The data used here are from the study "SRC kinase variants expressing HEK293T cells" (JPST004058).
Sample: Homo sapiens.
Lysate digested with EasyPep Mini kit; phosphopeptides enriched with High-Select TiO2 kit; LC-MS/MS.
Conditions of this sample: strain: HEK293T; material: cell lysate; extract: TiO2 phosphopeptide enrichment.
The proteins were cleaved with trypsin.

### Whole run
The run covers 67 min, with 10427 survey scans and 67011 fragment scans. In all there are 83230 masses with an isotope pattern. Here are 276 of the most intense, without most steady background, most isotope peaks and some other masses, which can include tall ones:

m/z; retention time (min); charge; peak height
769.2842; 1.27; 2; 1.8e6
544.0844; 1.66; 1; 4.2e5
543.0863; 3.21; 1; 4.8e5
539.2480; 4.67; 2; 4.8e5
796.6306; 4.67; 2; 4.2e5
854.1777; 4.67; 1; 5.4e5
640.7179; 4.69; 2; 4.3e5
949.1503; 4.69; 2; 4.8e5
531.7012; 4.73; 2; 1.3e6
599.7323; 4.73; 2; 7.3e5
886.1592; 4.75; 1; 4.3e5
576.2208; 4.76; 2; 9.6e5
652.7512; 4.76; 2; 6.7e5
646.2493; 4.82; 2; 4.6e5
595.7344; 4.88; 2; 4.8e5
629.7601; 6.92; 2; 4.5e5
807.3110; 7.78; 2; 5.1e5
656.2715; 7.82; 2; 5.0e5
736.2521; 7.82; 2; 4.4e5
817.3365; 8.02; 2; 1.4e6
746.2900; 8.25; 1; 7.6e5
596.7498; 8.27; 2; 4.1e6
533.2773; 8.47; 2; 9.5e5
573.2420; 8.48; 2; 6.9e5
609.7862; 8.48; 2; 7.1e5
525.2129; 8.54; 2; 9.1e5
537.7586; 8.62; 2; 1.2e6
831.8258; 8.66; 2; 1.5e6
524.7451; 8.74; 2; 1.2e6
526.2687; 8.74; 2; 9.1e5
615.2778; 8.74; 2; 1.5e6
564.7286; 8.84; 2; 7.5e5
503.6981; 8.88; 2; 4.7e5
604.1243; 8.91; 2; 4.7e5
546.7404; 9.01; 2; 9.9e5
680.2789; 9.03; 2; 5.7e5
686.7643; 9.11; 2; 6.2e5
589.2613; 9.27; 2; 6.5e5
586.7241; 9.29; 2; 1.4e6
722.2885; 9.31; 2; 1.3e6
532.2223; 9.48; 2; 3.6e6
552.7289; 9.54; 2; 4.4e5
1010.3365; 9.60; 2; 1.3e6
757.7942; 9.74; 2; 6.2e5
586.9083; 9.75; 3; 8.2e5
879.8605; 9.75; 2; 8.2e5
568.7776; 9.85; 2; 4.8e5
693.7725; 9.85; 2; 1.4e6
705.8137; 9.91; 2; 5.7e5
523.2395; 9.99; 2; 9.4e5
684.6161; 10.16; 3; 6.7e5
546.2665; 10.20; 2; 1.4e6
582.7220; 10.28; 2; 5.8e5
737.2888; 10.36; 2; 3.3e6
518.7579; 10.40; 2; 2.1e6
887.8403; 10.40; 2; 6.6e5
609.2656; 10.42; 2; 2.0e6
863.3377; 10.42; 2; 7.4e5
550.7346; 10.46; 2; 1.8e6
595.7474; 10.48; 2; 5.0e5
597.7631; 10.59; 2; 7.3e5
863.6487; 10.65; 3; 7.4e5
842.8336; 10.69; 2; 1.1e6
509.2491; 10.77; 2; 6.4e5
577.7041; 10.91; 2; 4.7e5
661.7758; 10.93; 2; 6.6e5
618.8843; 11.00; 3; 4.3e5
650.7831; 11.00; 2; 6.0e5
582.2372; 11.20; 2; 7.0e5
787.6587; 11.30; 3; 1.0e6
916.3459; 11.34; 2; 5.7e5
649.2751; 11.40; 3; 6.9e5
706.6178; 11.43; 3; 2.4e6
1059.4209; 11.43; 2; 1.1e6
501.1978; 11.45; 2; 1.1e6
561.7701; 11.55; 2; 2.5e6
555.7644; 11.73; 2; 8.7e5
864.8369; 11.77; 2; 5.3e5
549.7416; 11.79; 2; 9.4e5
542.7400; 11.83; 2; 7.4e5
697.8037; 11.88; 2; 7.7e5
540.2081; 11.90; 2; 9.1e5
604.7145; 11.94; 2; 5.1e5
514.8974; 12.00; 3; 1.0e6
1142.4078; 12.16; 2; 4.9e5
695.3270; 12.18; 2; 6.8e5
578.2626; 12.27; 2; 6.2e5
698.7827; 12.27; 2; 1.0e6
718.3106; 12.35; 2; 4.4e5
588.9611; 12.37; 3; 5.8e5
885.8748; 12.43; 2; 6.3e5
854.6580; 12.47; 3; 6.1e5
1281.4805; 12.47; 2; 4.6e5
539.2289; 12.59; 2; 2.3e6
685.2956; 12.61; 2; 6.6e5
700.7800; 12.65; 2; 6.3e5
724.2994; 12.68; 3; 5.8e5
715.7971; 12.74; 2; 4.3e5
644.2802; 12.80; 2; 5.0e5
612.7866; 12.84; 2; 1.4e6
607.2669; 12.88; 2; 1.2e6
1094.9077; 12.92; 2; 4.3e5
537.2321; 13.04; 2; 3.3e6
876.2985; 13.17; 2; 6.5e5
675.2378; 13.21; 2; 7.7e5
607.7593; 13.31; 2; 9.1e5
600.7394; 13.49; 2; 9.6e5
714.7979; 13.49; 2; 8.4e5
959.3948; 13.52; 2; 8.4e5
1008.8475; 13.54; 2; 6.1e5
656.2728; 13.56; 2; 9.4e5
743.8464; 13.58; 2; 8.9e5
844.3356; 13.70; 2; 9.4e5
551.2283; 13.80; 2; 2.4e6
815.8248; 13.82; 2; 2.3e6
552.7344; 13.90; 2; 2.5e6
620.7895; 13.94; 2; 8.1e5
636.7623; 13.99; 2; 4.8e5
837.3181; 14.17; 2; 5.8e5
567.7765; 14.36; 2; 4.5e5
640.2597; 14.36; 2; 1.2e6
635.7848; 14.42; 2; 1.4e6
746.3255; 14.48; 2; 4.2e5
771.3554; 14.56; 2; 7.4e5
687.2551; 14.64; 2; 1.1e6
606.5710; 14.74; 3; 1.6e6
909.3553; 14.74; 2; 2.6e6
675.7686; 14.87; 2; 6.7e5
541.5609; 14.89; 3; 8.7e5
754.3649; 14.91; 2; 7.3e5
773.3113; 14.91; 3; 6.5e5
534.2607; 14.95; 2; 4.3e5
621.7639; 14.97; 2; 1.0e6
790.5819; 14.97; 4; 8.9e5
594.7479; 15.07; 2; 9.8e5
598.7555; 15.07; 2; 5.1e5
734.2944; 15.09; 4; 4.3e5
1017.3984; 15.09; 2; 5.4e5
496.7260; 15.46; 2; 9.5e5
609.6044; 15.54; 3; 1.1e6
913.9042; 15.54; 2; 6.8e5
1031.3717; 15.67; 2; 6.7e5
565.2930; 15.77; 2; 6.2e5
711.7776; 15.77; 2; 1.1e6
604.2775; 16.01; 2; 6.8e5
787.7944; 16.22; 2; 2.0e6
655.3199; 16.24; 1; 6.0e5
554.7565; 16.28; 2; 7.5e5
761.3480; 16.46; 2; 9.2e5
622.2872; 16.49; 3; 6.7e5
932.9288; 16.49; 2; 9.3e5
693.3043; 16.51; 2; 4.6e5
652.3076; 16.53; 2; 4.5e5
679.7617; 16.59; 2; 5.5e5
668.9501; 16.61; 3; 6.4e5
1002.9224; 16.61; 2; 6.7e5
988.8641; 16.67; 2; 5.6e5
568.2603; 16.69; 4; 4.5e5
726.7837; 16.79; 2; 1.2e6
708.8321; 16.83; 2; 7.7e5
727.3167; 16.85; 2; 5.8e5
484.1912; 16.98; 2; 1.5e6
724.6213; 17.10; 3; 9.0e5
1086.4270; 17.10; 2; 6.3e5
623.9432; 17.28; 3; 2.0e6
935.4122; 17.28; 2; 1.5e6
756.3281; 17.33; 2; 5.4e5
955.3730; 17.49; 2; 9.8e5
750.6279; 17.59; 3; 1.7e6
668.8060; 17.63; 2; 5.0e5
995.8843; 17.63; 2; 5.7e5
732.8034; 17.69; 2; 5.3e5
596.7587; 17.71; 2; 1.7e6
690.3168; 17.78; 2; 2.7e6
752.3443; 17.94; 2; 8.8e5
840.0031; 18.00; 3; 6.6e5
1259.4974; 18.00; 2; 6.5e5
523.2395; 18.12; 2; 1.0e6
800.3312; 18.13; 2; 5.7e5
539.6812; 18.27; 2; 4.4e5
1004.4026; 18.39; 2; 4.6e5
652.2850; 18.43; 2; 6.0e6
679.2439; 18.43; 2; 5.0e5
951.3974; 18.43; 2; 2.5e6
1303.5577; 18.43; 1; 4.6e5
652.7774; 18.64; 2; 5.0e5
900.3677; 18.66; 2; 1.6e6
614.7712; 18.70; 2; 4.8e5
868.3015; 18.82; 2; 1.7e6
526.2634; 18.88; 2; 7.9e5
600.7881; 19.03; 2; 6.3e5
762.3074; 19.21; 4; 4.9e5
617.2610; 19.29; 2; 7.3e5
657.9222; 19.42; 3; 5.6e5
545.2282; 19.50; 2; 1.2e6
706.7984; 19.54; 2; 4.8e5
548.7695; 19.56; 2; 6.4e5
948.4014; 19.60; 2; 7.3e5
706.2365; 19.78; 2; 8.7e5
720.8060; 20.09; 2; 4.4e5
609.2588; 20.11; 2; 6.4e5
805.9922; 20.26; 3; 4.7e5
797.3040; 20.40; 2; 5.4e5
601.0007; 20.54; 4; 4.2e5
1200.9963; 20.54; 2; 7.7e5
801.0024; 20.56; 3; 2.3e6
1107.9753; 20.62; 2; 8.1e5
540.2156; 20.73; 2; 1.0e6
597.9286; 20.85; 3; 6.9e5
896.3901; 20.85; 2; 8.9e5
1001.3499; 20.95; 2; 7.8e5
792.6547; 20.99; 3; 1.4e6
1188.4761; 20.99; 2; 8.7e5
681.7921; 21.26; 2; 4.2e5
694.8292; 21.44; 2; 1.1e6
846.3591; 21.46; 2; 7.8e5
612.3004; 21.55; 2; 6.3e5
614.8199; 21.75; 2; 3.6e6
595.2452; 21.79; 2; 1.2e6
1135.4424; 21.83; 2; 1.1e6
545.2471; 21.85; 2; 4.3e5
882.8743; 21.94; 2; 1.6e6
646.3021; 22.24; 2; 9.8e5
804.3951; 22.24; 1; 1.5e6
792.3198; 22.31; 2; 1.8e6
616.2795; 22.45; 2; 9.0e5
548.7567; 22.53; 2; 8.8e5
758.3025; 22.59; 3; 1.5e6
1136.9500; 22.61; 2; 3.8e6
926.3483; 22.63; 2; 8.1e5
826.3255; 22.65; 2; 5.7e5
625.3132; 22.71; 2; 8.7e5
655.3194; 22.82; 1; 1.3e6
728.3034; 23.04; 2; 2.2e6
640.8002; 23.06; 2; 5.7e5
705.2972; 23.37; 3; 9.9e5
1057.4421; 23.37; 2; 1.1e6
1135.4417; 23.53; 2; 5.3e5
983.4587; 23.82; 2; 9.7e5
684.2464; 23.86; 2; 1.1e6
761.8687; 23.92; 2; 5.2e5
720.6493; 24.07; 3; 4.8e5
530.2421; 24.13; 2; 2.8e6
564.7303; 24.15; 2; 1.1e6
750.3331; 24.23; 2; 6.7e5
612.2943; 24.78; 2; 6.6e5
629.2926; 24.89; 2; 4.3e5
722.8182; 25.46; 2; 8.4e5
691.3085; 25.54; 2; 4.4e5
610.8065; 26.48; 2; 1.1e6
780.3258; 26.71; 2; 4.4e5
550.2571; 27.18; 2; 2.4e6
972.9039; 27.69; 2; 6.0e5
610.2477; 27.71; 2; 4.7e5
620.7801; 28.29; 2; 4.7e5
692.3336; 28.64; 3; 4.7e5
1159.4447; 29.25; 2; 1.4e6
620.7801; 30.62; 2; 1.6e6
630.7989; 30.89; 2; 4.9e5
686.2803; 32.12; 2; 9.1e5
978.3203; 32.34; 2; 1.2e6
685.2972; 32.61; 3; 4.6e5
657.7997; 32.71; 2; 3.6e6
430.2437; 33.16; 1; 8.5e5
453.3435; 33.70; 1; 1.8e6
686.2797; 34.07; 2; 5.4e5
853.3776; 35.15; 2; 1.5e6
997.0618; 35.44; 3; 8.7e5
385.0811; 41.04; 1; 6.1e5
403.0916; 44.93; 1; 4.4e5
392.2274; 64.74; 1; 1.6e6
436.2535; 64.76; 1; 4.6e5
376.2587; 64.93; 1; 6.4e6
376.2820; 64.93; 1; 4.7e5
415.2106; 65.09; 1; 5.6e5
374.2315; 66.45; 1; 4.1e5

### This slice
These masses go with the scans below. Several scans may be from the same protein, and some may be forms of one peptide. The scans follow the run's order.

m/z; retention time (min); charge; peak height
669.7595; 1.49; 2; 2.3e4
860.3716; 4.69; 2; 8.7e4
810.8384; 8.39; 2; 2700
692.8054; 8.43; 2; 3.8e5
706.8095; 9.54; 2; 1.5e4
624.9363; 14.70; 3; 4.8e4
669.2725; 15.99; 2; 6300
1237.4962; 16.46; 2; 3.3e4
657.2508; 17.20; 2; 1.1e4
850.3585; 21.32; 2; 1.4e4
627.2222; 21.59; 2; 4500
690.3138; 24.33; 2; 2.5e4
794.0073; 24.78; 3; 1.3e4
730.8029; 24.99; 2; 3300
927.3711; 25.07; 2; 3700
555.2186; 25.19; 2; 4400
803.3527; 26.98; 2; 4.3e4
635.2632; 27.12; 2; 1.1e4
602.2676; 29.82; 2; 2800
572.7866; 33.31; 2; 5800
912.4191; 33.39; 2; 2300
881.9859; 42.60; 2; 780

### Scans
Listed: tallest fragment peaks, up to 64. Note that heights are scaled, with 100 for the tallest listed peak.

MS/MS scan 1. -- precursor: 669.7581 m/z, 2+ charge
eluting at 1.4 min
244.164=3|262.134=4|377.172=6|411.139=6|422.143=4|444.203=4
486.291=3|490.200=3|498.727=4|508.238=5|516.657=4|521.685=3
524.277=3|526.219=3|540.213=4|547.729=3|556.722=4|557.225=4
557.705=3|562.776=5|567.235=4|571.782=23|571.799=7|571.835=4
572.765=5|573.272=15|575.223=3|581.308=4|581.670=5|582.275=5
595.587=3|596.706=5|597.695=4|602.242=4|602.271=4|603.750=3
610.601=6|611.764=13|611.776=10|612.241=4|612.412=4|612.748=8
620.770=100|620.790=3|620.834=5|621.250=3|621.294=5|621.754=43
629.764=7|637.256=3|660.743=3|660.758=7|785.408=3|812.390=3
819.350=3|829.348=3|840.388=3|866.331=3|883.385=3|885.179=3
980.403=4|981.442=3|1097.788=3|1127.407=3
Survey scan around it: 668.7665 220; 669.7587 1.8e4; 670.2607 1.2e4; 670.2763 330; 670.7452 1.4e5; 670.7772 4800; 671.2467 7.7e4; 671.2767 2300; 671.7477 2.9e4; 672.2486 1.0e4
Potential peptides: {"RSS[Phospho]RS[Phospho]VEDDK": "possible", "RS[Phospho]SRS[Phospho]VEDDK": "possible", "RS[Phospho]S[Phospho]RSVEDDK": "unlikely"}
The fragments leave the site open.
Assignments (best match): 377.172 y3, 411.139 b3, 490.200 b8-98^2+, 567.235 b4, 596.706 b9^2+, 620.770 precursor-98^2+, 660.758 precursor-18^2+

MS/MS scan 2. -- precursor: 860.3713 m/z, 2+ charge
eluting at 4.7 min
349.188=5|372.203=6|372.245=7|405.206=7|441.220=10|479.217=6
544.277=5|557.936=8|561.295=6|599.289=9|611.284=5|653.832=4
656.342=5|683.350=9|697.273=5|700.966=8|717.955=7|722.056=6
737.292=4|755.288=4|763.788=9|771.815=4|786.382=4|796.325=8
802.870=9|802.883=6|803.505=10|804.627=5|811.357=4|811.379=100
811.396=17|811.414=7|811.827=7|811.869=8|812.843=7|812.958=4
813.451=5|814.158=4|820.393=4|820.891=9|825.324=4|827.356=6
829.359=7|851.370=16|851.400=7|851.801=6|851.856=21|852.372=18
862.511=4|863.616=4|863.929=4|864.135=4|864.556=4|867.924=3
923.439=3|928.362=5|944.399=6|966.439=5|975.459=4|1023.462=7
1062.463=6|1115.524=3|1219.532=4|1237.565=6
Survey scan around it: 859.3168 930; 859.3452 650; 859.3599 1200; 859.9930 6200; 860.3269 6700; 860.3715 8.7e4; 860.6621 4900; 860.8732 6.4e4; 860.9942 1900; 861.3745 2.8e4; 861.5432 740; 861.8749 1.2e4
Potential peptides: {"RTNS[Phospho]TGGSSGSSVGGGSGK": "likely", "RT[Phospho]NSTGGSSGSSVGGGSGK": "unlikely", "RTNST[Phospho]GGSSGSSVGGGSGK": "unlikely"}
The fragments leave the site open.
Assignments (best match): 405.206 y5, 441.220 b4-98, 561.295 y7, 599.289 b6-98, 811.379 precursor-98^2+, 851.856 precursor-17^2+, 966.439 y12, 1023.462 y13, 1062.463 y14-18

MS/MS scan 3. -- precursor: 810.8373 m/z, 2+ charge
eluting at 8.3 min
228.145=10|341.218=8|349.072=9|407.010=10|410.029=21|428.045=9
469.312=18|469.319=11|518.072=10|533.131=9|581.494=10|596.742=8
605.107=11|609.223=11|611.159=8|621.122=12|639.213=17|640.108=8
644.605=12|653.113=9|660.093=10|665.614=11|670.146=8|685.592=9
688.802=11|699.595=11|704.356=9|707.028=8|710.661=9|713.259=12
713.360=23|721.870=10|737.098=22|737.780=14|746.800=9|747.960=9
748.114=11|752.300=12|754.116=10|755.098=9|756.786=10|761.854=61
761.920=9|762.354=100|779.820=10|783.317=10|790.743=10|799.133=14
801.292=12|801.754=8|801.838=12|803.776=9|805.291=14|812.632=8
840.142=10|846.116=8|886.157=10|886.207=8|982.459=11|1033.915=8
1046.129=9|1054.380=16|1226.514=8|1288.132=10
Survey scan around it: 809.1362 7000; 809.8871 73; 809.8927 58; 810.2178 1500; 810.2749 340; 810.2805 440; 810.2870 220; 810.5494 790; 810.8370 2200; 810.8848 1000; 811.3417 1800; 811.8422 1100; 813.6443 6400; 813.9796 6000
Potential peptides: {"RAS[Phospho]EDTTSGS[Phospho]PPKK": "likely", "RAS[Phospho]EDTTS[Phospho]GSPPKK": "unlikely"}
The fragments leave the site open.
Assignments (best match): 228.145 b2, 469.312 y4, 639.213 b5, 737.780 b13^2+, 761.854 precursor-98^2+, 762.354 y7-18, 801.838 precursor-18^2+, 982.459 y9, 1054.380 b10-98

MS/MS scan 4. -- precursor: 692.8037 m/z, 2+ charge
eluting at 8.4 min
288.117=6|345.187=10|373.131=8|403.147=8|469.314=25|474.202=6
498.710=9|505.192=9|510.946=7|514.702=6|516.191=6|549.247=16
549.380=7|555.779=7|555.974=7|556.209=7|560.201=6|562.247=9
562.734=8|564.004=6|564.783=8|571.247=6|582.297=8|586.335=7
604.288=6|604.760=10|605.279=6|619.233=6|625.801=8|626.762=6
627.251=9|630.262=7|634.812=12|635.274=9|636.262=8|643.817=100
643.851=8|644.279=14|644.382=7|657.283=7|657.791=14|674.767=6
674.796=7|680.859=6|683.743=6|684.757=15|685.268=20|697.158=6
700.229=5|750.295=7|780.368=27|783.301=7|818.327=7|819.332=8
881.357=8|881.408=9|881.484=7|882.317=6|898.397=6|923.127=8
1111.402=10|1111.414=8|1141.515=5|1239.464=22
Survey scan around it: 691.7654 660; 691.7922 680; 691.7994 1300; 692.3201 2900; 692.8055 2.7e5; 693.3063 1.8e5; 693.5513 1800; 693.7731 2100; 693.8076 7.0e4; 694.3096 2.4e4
Potential peptides: {"ASEDTTSGS[Phospho]PPKK": "probable", "ASEDTTS[Phospho]GSPPKK": "unlikely"}
The fragments leave the site open.
Assignments (best match): 288.117 b3, 403.147 b4, 469.314 y4, 549.247 y10^2+, 564.783 y11-98^2+, 604.760 y11-18^2+, 643.817 precursor-98^2+, 657.283 y12^2+, 780.368 y7, 818.327 b9-98, 881.408 y8

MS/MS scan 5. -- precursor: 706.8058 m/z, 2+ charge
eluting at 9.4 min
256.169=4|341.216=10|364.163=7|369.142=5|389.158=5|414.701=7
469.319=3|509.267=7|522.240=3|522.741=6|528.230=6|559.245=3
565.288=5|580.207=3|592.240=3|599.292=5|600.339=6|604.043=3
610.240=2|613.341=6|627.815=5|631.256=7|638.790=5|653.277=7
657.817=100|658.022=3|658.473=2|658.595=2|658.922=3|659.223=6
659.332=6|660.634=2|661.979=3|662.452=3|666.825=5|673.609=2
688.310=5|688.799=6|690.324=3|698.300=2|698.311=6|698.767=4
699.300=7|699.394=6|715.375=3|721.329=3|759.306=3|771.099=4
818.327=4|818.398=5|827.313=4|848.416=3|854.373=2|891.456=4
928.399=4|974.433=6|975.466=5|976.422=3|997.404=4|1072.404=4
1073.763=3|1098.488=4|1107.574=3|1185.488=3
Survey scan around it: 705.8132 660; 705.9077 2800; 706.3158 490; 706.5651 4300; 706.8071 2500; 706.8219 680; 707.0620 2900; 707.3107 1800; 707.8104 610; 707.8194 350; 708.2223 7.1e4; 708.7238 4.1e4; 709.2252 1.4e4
Potential peptides: {"RASEDTTSGS[Phospho]PPK": "possible", "RASEDT[Phospho]TSGSPPK": "unlikely", "RASEDTTS[Phospho]GSPPK": "unlikely", "RASEDTT[Phospho]SGSPPK": "unlikely"}
The fragments leave the site open.
Assignments (best match): 341.216 y3, 559.245 b5, 657.817 precursor-98^2+, 698.300 precursor-17^2+, 854.373 y8, 974.433 b10-98, 1072.404 b10, 1185.488 y11

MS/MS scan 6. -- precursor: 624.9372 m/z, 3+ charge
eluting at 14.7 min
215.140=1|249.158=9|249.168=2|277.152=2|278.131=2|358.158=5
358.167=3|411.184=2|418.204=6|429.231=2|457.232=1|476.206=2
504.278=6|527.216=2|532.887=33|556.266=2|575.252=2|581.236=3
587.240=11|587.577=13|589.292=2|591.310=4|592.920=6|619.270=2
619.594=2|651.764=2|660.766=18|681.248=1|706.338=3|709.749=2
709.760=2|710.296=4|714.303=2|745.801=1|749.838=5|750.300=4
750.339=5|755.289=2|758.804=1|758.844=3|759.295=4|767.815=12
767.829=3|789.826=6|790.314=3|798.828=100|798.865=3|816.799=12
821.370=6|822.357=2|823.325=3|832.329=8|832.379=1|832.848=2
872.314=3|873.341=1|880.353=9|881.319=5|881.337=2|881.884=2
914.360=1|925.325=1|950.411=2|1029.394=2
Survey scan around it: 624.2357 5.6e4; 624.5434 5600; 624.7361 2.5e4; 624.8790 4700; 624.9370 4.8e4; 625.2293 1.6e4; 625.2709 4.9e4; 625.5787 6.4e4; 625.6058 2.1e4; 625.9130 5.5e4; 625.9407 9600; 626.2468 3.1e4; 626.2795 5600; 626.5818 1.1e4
Potential peptides: {"IYPSREEY[Phospho]EAHQDR": "probable"}
Assignments: 249.158 a2, 277.152 b2, 278.131 y4^2+, 418.204 y3, 532.887 y12^3+, 587.240 y13^3+, 587.577 y13^3+ isotope, 619.270 precursor-17^3+, 750.300 y11^2+, 789.826 y12-18^2+, 790.314 y12-17^2+, 798.828 y12^2+, 880.353 y13^2+

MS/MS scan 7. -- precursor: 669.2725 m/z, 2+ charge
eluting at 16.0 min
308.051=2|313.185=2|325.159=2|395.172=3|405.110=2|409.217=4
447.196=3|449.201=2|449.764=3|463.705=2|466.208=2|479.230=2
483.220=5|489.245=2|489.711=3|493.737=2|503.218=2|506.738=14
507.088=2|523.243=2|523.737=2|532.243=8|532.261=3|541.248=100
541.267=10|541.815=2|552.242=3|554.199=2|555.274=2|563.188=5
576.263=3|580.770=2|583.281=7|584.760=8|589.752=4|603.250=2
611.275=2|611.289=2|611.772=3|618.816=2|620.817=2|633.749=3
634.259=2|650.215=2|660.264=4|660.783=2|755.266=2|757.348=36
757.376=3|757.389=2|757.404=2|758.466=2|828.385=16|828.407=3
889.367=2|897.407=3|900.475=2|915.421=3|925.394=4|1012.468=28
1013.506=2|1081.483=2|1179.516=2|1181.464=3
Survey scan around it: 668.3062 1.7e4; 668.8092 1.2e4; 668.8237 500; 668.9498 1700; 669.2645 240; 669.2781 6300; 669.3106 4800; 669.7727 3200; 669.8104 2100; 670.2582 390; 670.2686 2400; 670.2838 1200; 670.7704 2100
Potential peptides: {"ASS[Phospho]PSASSSSSFR": "confident"}
Assignments: 405.110 b4-18, 409.217 y3, 449.201 y9-18^2+, 479.230 y4-17, 483.220 b6-98, 506.738 y10^2+, 541.248 y11-98^2+, 563.188 b6-18, 583.281 y5, 584.760 y12-98^2+, 633.749 y12^2+, 650.215 b7-18, 660.264 precursor-18^2+, 755.266 b8, 757.348 y7, 828.385 y8, 897.407 y9-18, 915.421 y9, 1012.468 y10, 1081.483 y11-98

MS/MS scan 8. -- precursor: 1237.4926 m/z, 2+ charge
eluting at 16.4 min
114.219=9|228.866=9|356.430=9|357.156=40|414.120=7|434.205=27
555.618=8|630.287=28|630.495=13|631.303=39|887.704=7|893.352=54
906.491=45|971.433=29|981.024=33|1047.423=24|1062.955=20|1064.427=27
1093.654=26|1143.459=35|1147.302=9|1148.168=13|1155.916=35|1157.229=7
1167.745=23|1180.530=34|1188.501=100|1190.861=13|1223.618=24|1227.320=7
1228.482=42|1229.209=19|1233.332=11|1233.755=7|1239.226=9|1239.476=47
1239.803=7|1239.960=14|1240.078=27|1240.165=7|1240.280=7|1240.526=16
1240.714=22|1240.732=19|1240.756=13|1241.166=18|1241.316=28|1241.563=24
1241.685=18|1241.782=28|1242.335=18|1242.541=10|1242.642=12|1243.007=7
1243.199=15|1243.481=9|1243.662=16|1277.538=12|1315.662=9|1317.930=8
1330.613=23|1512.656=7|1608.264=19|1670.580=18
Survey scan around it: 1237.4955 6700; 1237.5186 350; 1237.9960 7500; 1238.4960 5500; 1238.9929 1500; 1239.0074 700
Potential peptides: {"GGGAGGSSVGTGGGGT[Phospho]GGVGGGAGSEDSGDR": "unlikely", "GGGAGGSSVGT[Phospho]GGGGTGGVGGGAGSEDSGDR": "unlikely"}
The fragments leave the site open.
Assignments (best match): 357.156 b6, 434.205 y4, 630.287 b9, 893.352 y9, 1064.427 y12, 1143.459 y28-17^2+, 1188.501 precursor-98^2+, 1228.482 precursor-18^2+, 1277.538 y15

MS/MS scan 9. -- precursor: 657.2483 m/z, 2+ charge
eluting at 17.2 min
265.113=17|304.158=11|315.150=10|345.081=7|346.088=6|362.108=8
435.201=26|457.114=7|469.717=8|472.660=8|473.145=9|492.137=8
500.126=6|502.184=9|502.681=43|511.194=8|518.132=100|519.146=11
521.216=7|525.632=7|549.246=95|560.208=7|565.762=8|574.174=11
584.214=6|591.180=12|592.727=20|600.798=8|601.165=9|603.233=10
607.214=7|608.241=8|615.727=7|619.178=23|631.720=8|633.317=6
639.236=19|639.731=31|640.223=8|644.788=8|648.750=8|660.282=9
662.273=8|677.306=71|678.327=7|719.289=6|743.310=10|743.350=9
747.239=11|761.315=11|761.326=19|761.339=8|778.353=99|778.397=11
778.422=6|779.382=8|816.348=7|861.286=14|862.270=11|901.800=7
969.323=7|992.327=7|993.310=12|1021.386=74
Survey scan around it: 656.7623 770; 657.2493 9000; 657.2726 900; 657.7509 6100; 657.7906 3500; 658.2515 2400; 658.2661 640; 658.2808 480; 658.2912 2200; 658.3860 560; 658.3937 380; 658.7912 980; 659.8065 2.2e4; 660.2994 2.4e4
Potential peptides: {"EYY[Phospho]TQNMER": "confident"}
Assignments: 304.158 y2, 435.201 y3, 473.145 int(Y[Phospho]TQ), 502.184 y7-18^2+, 502.681 y7-17^2+, 511.194 y7^2+, 518.132 b3-18, 549.246 y4, 584.214 y8-17^2+, 592.727 y8^2+, 619.178 b4-18, 660.282 y5-17, 677.306 y5, 747.239 b5-18, 761.326 y6-17, 778.353 y6, 861.286 b6-18, 862.270 b6-17, 992.327 b7-18, 993.310 b7-17, 1021.386 y7

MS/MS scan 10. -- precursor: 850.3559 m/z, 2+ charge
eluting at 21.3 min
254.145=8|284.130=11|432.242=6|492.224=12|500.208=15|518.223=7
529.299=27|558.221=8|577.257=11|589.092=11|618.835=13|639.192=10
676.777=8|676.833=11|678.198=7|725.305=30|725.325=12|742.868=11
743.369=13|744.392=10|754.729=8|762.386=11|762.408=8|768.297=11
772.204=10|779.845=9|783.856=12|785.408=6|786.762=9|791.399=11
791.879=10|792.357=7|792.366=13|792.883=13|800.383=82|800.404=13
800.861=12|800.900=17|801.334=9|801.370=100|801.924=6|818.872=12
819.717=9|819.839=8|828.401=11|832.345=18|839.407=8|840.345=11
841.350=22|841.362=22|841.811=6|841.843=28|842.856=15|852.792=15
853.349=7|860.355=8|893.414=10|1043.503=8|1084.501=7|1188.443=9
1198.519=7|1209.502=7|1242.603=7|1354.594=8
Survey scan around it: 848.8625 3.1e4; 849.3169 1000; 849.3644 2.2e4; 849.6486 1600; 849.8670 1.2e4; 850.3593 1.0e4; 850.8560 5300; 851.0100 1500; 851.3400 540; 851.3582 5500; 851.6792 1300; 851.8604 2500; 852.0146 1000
Potential peptides: {"YSPTS[Phospho]PKYS[Phospho]PTSPK": "possible", "YSPTS[Phospho]PKY[Phospho]SPTSPK": "unlikely"}
The fragments leave the site open.
Assignments (best match): 432.242 y4, 518.223 b5-98, 529.299 y5, 577.257 y10-98^2+, 676.777 y11^2+, 725.305 y12^2+, 743.369 b7-98, 768.297 b13-18^2+, 801.370 precursor-98^2+, 841.350 b7, 841.843 precursor-17^2+, 1084.501 y9

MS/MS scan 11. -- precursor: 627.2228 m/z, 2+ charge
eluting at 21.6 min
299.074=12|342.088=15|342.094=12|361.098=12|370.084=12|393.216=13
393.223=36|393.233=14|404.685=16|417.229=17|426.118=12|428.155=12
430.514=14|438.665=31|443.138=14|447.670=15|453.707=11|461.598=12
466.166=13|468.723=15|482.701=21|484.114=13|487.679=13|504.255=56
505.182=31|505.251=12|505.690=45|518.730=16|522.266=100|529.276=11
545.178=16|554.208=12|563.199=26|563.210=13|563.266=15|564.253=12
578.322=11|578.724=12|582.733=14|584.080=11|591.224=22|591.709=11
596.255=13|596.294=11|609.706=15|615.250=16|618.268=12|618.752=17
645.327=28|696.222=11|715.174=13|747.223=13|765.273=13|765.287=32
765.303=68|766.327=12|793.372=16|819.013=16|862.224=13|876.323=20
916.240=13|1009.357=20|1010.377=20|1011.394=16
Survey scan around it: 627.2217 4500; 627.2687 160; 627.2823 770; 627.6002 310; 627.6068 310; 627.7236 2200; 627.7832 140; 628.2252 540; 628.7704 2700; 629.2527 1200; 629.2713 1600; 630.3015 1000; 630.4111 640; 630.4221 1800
Potential peptides: {"EDDEY[Phospho]EAFR": "confident"}
Assignments: 342.094 b3-18, 393.223 y3, 438.665 y6-18^2+, 447.670 y6^2+, 504.255 y4-18, 505.182 y7^2+, 522.266 y4, 765.303 y5, 876.323 y6-18, 1009.357 y7

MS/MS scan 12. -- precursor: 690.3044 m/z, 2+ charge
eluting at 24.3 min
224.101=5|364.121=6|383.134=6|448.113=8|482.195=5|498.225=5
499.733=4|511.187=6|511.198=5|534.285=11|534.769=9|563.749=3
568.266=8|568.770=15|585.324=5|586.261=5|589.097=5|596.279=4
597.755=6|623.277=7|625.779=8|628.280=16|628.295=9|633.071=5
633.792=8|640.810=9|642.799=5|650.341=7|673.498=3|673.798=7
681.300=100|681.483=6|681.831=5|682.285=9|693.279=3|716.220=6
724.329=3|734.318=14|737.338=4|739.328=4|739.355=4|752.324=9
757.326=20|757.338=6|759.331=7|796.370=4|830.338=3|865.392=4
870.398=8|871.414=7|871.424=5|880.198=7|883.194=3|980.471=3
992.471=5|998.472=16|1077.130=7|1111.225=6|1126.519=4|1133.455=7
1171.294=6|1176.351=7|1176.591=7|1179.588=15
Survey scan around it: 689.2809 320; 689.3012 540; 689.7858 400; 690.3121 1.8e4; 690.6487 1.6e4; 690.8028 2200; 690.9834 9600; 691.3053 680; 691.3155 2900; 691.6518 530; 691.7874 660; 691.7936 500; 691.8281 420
Potential peptides: {"EDHQLEPIY[Phospho]R": "confident"}
Assignments: 364.121 b3-18, 499.733 y7^2+, 568.266 y8^2+, 623.277 b5, 625.779 y9^2+, 628.280 y4, 681.300 precursor-18^2+, 734.318 b6-18, 739.328 y5-18, 752.324 b6, 757.326 y5, 870.398 y6, 980.471 y7-18, 998.472 y7

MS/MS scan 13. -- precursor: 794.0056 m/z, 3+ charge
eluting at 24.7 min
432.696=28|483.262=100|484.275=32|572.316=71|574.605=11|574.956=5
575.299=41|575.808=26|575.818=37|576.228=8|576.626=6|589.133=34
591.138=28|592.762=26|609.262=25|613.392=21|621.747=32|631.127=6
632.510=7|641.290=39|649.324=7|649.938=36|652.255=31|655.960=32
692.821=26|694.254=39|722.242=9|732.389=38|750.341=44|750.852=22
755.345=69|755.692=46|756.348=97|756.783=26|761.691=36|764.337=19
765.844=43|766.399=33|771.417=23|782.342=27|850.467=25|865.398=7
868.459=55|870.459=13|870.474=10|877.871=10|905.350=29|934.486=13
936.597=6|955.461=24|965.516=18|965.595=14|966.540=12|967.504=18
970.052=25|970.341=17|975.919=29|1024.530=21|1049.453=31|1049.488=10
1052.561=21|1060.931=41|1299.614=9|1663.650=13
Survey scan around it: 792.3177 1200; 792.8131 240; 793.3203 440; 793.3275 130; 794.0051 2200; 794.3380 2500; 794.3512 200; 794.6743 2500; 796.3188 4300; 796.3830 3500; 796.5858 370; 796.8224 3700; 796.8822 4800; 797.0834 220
Potential peptides: {"EHYPVSS[Phospho]PSS[Phospho]PSPPAQPGGVSR": "possible", "EHYPVS[Phospho]SPSS[Phospho]PSPPAQPGGVSR": "unlikely", "EHYPVSS[Phospho]PS[Phospho]SPSPPAQPGGVSR": "unlikely"}
The fragments leave the site open.
Assignments (best match): 483.262 y10^2+, 572.316 y6, 575.299 y12^2+, 750.852 y15^2+, 756.783 b13^2+, 771.417 y8, 782.342 b7-98, 850.467 y9-18, 868.459 y9, 877.871 y17^2+, 965.516 y10, 975.919 y19^2+, 1052.561 y11

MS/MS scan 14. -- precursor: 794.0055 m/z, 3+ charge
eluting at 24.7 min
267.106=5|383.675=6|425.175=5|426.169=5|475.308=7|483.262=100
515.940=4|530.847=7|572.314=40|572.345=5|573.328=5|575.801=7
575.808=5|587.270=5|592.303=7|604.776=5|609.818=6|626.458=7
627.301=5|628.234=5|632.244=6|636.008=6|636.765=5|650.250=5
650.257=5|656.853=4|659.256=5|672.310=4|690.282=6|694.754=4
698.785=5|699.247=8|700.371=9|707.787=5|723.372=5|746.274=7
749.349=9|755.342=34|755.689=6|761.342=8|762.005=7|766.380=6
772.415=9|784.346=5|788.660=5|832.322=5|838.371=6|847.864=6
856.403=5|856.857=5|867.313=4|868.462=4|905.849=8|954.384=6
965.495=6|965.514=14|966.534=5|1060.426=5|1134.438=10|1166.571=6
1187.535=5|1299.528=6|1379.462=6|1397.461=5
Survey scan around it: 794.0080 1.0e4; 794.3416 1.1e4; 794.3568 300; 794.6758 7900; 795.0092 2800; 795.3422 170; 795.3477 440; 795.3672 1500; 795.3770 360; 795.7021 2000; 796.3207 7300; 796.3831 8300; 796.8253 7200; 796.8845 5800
Potential peptides: {"EHYPVSS[Phospho]PSS[Phospho]PSPPAQPGGVSR": "unlikely", "EHYPVS[Phospho]SPSS[Phospho]PSPPAQPGGVSR": "unlikely", "EHYPVSSPS[Phospho]S[Phospho]PSPPAQPGGVSR": "unlikely", "EHY[Phospho]PVSSPSS[Phospho]PSPPAQPGGVSR": "unlikely"}
The fragments leave the site open.
Assignments (best match): 267.106 b2, 483.262 y10^2+, 572.314 y6, 609.818 y13-98^2+, 659.256 b12-98^2+, 699.247 b12-18^2+, 700.371 y7, 707.787 b13-98^2+, 761.342 precursor-98^3+, 868.462 y9, 965.514 y10

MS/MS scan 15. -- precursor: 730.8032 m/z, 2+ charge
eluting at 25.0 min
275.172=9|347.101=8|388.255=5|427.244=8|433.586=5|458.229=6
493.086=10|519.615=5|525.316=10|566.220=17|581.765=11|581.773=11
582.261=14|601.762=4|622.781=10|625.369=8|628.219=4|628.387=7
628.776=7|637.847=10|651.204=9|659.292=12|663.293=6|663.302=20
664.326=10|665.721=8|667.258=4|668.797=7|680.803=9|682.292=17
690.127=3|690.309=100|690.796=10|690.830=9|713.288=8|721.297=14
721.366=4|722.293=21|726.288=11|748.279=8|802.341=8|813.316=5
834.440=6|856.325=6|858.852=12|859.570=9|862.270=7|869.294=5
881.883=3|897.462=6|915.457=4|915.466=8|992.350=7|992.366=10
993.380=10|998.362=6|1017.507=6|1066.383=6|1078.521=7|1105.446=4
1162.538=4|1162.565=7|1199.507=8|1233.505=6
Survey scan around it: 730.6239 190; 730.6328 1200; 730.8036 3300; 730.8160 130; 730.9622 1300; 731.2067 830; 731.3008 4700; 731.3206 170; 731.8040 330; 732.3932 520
Potential peptides: {"EGGSKSDSEDIT[Phospho]R": "unlikely", "EGGSKS[Phospho]DSEDITR": "unlikely", "EGGS[Phospho]KSDSEDITR": "unlikely", "EGGSKSDS[Phospho]EDITR": "unlikely"}
The fragments leave the site open.
Assignments (best match): 713.288 y5, 722.293 precursor-17^2+, 992.366 b10, 1105.446 b11, 1199.507 y10-18

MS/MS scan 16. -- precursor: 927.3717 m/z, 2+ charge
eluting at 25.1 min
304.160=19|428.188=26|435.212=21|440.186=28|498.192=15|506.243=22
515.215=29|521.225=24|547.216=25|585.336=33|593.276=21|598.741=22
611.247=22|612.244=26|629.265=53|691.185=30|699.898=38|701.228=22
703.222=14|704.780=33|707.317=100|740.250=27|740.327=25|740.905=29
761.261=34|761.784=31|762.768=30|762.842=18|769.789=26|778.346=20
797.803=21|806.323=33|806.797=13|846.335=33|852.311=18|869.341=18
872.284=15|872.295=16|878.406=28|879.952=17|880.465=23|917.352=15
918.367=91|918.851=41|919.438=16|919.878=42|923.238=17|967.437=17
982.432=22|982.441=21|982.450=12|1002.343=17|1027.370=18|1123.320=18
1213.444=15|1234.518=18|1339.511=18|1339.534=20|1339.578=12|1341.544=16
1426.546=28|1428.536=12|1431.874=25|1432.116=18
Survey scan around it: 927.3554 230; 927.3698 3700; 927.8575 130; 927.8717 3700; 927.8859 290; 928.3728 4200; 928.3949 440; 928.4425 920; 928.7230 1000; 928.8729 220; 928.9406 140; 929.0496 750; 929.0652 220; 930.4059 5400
Potential peptides: {"GNAGQSNY[Phospho]GFANSAMER": "confident"}
Assignments: 304.160 y2, 428.188 b5, 498.192 b6-17, 506.243 y4, 515.215 b6, 593.276 y5, 611.247 b7-18, 612.244 b7-17, 629.265 b7, 704.780 y12-18^2+, 707.317 y6, 778.346 y7, 797.803 y14-17^2+, 806.323 y14^2+, 872.295 b8, 918.367 precursor-18^2+, 918.851 precursor-17^2+, 982.441 y9, 1339.511 y11, 1426.546 y12

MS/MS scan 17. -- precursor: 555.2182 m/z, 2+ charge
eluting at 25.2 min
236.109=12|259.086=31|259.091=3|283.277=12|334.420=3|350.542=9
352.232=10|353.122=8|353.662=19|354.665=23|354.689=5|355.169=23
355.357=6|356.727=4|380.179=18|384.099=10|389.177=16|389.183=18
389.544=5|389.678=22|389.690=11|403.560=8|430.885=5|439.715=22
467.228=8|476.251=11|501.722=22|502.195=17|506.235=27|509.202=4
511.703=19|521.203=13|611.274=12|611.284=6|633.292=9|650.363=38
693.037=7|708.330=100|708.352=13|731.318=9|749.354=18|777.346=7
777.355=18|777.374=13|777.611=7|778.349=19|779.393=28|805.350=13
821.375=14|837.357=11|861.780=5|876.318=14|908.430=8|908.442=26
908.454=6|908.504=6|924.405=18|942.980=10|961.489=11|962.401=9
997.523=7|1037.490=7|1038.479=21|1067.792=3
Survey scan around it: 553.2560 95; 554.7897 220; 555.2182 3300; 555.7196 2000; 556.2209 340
Potential peptides: {"SFS[Phospho]PGSYER": "probable"}
Assignments: 354.665 y6^2+, 384.099 b3-18, 389.177 y7-98^2+, 467.228 y3, 506.235 precursor-98^2+, 511.703 y8^2+, 611.274 y5, 708.330 y6, 777.355 y7-98, 837.357 b8-98, 924.405 y8-98

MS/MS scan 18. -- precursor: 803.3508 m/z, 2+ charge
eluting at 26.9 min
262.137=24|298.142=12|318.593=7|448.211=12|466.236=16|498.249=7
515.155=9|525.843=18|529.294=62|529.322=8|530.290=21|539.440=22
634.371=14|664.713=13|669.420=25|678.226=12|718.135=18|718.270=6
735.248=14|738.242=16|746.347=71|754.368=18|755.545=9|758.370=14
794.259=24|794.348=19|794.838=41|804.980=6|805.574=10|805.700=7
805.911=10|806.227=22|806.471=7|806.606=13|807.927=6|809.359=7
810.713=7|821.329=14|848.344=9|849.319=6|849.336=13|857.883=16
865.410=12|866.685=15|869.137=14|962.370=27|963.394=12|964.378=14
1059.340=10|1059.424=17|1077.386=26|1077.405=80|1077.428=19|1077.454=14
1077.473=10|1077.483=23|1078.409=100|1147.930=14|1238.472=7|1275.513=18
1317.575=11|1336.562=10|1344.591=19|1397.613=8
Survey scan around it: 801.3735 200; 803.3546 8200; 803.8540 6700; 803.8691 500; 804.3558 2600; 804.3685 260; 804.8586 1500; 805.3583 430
Potential peptides: {"DRY[Phospho]YGINDPVADK": "likely", "DRYY[Phospho]GINDPVADK": "unlikely"}
The fragments leave the site open.
Assignments (best match): 262.137 y2, 515.155 b3, 529.294 y5, 678.226 b4, 735.248 b5, 754.368 precursor-98^2+, 758.370 y7, 794.348 precursor-18^2+, 794.838 precursor-17^2+, 848.344 b6, 962.370 b7, 1077.405 b8

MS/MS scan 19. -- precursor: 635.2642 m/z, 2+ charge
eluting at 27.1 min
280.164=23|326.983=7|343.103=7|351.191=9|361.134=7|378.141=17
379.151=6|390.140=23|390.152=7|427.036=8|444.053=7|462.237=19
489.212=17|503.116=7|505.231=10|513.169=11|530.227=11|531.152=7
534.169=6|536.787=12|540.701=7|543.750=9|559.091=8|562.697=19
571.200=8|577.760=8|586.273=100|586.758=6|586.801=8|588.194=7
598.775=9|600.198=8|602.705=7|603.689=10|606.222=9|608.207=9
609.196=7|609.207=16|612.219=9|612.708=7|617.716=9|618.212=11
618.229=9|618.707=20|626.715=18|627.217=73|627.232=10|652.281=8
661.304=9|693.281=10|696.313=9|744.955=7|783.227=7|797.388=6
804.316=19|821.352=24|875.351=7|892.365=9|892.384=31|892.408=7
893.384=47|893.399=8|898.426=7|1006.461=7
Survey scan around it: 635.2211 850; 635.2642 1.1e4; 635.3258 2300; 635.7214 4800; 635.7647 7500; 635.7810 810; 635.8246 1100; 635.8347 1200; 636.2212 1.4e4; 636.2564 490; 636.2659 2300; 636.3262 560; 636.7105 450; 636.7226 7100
Potential peptides: {"S[Phospho]PLAQMEEER": "probable"}
Assignments: 280.164 b3-98, 378.141 b3, 586.273 precursor-98^2+, 693.281 y5, 804.316 y6-17, 821.352 y6, 875.351 y7-17, 892.384 y7

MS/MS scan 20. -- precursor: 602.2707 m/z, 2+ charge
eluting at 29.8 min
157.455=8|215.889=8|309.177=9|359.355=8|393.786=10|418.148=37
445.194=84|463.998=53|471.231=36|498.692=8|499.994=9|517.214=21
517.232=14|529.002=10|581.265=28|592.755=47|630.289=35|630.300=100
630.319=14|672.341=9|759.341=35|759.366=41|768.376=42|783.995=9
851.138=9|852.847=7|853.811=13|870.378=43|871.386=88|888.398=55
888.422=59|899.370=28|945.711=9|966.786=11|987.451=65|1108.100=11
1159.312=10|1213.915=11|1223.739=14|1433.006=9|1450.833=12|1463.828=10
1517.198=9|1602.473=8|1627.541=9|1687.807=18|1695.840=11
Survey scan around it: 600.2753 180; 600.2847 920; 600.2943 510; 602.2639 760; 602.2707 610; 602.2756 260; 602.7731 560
Potential peptides: {"DTVEEIVY[Phospho]R": "confident"}
Assignments: 418.148 y2, 445.194 b4, 517.214 y3, 630.300 y4, 759.341 y5, 768.376 b7-18, 870.378 y6-18, 987.451 y7

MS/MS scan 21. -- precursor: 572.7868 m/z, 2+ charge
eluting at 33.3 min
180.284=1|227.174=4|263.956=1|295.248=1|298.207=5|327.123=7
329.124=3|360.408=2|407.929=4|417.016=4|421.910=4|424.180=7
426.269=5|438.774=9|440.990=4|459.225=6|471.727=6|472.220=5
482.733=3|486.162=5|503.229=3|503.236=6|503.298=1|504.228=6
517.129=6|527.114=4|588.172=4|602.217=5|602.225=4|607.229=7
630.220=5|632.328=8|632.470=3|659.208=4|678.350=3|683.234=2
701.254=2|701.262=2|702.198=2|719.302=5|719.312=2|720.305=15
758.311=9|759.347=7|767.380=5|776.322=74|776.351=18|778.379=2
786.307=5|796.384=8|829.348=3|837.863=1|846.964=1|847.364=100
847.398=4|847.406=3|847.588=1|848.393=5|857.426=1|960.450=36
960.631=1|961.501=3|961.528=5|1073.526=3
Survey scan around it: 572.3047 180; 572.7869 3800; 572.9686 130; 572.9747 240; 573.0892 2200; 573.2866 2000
Potential peptides: {"ALLAGSEY[Phospho]LK": "confident"}
Assignments: 227.174 int(LL), 298.207 b3, 424.180 y7^2+, 426.269 b5, 471.727 y8-18^2+, 472.220 y8-17^2+, 486.162 int(EY[Phospho]L), 503.229 y3, 517.129 int(GSEY[Phospho]), 719.302 y5, 758.311 y6-18, 776.322 y6, 829.348 y7-18, 847.364 y7, 960.450 y8, 1073.526 y9

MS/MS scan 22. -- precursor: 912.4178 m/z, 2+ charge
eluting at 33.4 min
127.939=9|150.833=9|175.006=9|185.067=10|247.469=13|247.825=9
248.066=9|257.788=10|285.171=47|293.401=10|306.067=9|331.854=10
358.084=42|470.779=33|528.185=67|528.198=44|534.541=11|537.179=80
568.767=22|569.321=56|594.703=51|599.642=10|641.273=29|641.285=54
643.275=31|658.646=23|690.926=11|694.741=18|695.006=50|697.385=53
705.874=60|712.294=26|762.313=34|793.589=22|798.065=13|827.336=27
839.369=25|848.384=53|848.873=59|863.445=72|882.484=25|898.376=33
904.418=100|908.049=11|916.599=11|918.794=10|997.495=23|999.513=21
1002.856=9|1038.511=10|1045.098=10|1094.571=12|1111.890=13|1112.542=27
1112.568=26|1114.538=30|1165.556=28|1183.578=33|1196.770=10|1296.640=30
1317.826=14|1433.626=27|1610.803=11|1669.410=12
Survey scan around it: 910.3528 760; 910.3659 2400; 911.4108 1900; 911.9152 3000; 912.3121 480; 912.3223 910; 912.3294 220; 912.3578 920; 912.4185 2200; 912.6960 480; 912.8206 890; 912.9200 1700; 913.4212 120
Potential peptides: {"NY[Phospho]GILADATEQVGQHK": "probable"}
Assignments: 358.084 b2, 528.185 b4, 641.273 b5, 712.294 b6, 827.336 b7, 839.369 b15^2+, 863.445 precursor-98^2+, 898.376 b8, 997.495 y9, 1112.542 y10, 1165.556 y11-18, 1183.578 y11, 1296.640 y12

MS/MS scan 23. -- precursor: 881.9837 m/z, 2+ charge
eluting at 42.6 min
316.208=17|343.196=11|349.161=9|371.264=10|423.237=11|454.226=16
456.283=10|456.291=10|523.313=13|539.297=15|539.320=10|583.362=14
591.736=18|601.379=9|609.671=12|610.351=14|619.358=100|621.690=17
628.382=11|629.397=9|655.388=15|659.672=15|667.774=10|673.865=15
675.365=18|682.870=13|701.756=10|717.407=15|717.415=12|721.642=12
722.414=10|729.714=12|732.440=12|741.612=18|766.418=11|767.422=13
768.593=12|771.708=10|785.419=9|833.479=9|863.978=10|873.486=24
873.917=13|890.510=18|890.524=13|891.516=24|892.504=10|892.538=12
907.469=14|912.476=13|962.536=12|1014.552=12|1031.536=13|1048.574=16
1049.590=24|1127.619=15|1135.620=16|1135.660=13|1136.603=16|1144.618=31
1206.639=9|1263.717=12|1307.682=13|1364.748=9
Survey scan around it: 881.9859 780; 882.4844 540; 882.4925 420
Potential peptides: {"ITALGTASSAGTLPVTFR": "confident"}
Assignments: 343.196 int(TALG), 423.237 y3, 456.283 b5, 539.320 b6-18, 610.351 b7-18, 619.358 y5, 673.865 y14-18^2+, 682.870 y14^2+, 732.440 y6, 766.418 y16-17^2+, 833.479 y7, 873.486 precursor-17^2+, 890.510 y8, 912.476 b11-18, 1031.536 b12, 1048.574 y10, 1135.620 y11, 1144.618 b13, 1206.639 y12, 1307.682 y13

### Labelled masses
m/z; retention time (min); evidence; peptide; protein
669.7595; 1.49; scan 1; RSS[Phospho]RS[Phospho]VEDDK (site uncertain); CLK3
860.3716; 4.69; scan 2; RTNS[Phospho]TGGSSGSSVGGGSGK (site uncertain); ERC1
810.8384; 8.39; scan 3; RAS[Phospho]EDTTSGS[Phospho]PPKK (uncertain); API5, if the peptide is right
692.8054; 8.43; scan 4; ASEDTTSGS[Phospho]PPKK (site uncertain); API5
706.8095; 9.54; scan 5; RASEDTTSGS[Phospho]PPK (site uncertain); API5
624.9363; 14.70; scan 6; IYPSREEY[Phospho]EAHQDR; RING1
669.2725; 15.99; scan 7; ASS[Phospho]PSASSSSSFR; ZC3H3
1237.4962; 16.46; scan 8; GGGAGGSSVGTGGGGT[Phospho]GGVGGGAGSEDSGDR (only a guess); RING1, if the peptide is right
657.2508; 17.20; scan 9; EYY[Phospho]TQNMER; RBM22
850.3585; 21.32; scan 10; YSPTS[Phospho]PKYS[Phospho]PTSPK (site uncertain); POLR2A
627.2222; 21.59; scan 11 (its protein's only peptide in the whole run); EDDEY[Phospho]EAFR; SUGP1 (rests on one peptide)
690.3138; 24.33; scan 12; EDHQLEPIY[Phospho]R; ZZZ3
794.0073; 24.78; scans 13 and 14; EHYPVSS[Phospho]PSS[Phospho]PSPPAQPGGVSR (only a guess); ANKRD17, if the peptide is right
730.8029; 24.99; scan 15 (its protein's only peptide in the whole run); EGGSKSDSEDIT[Phospho]R (site uncertain); MEIS1 (rests on one peptide)
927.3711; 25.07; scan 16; GNAGQSNY[Phospho]GFANSAMER; FASN
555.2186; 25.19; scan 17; SFS[Phospho]PGSYER; NF1
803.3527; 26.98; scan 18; DRY[Phospho]YGINDPVADK (site uncertain); RBM22
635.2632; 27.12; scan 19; S[Phospho]PLAQMEEER; SEPTIN7
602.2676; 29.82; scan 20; DTVEEIVY[Phospho]R; CHD1L
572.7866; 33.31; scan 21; ALLAGSEY[Phospho]LK; EIF3D
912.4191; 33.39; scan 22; NY[Phospho]GILADATEQVGQHK; API5
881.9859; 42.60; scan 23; ITALGTASSAGTLPVTFR; SLC1A2

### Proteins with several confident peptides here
- Scans 4, 5 and 22: 3 peptides of Apoptosis inhibitor 5 (API5, Q9BZZ5). These scans cover residues 10-25 and 455-468 of its 524 residues. Scan 3 may belong here too.
- Scans 9 and 18: 2 peptides of Pre-mRNA-splicing factor RBM22 (RBM22, Q9NW64). These scans cover residues 115-123 and 200-212 of its 420 residues.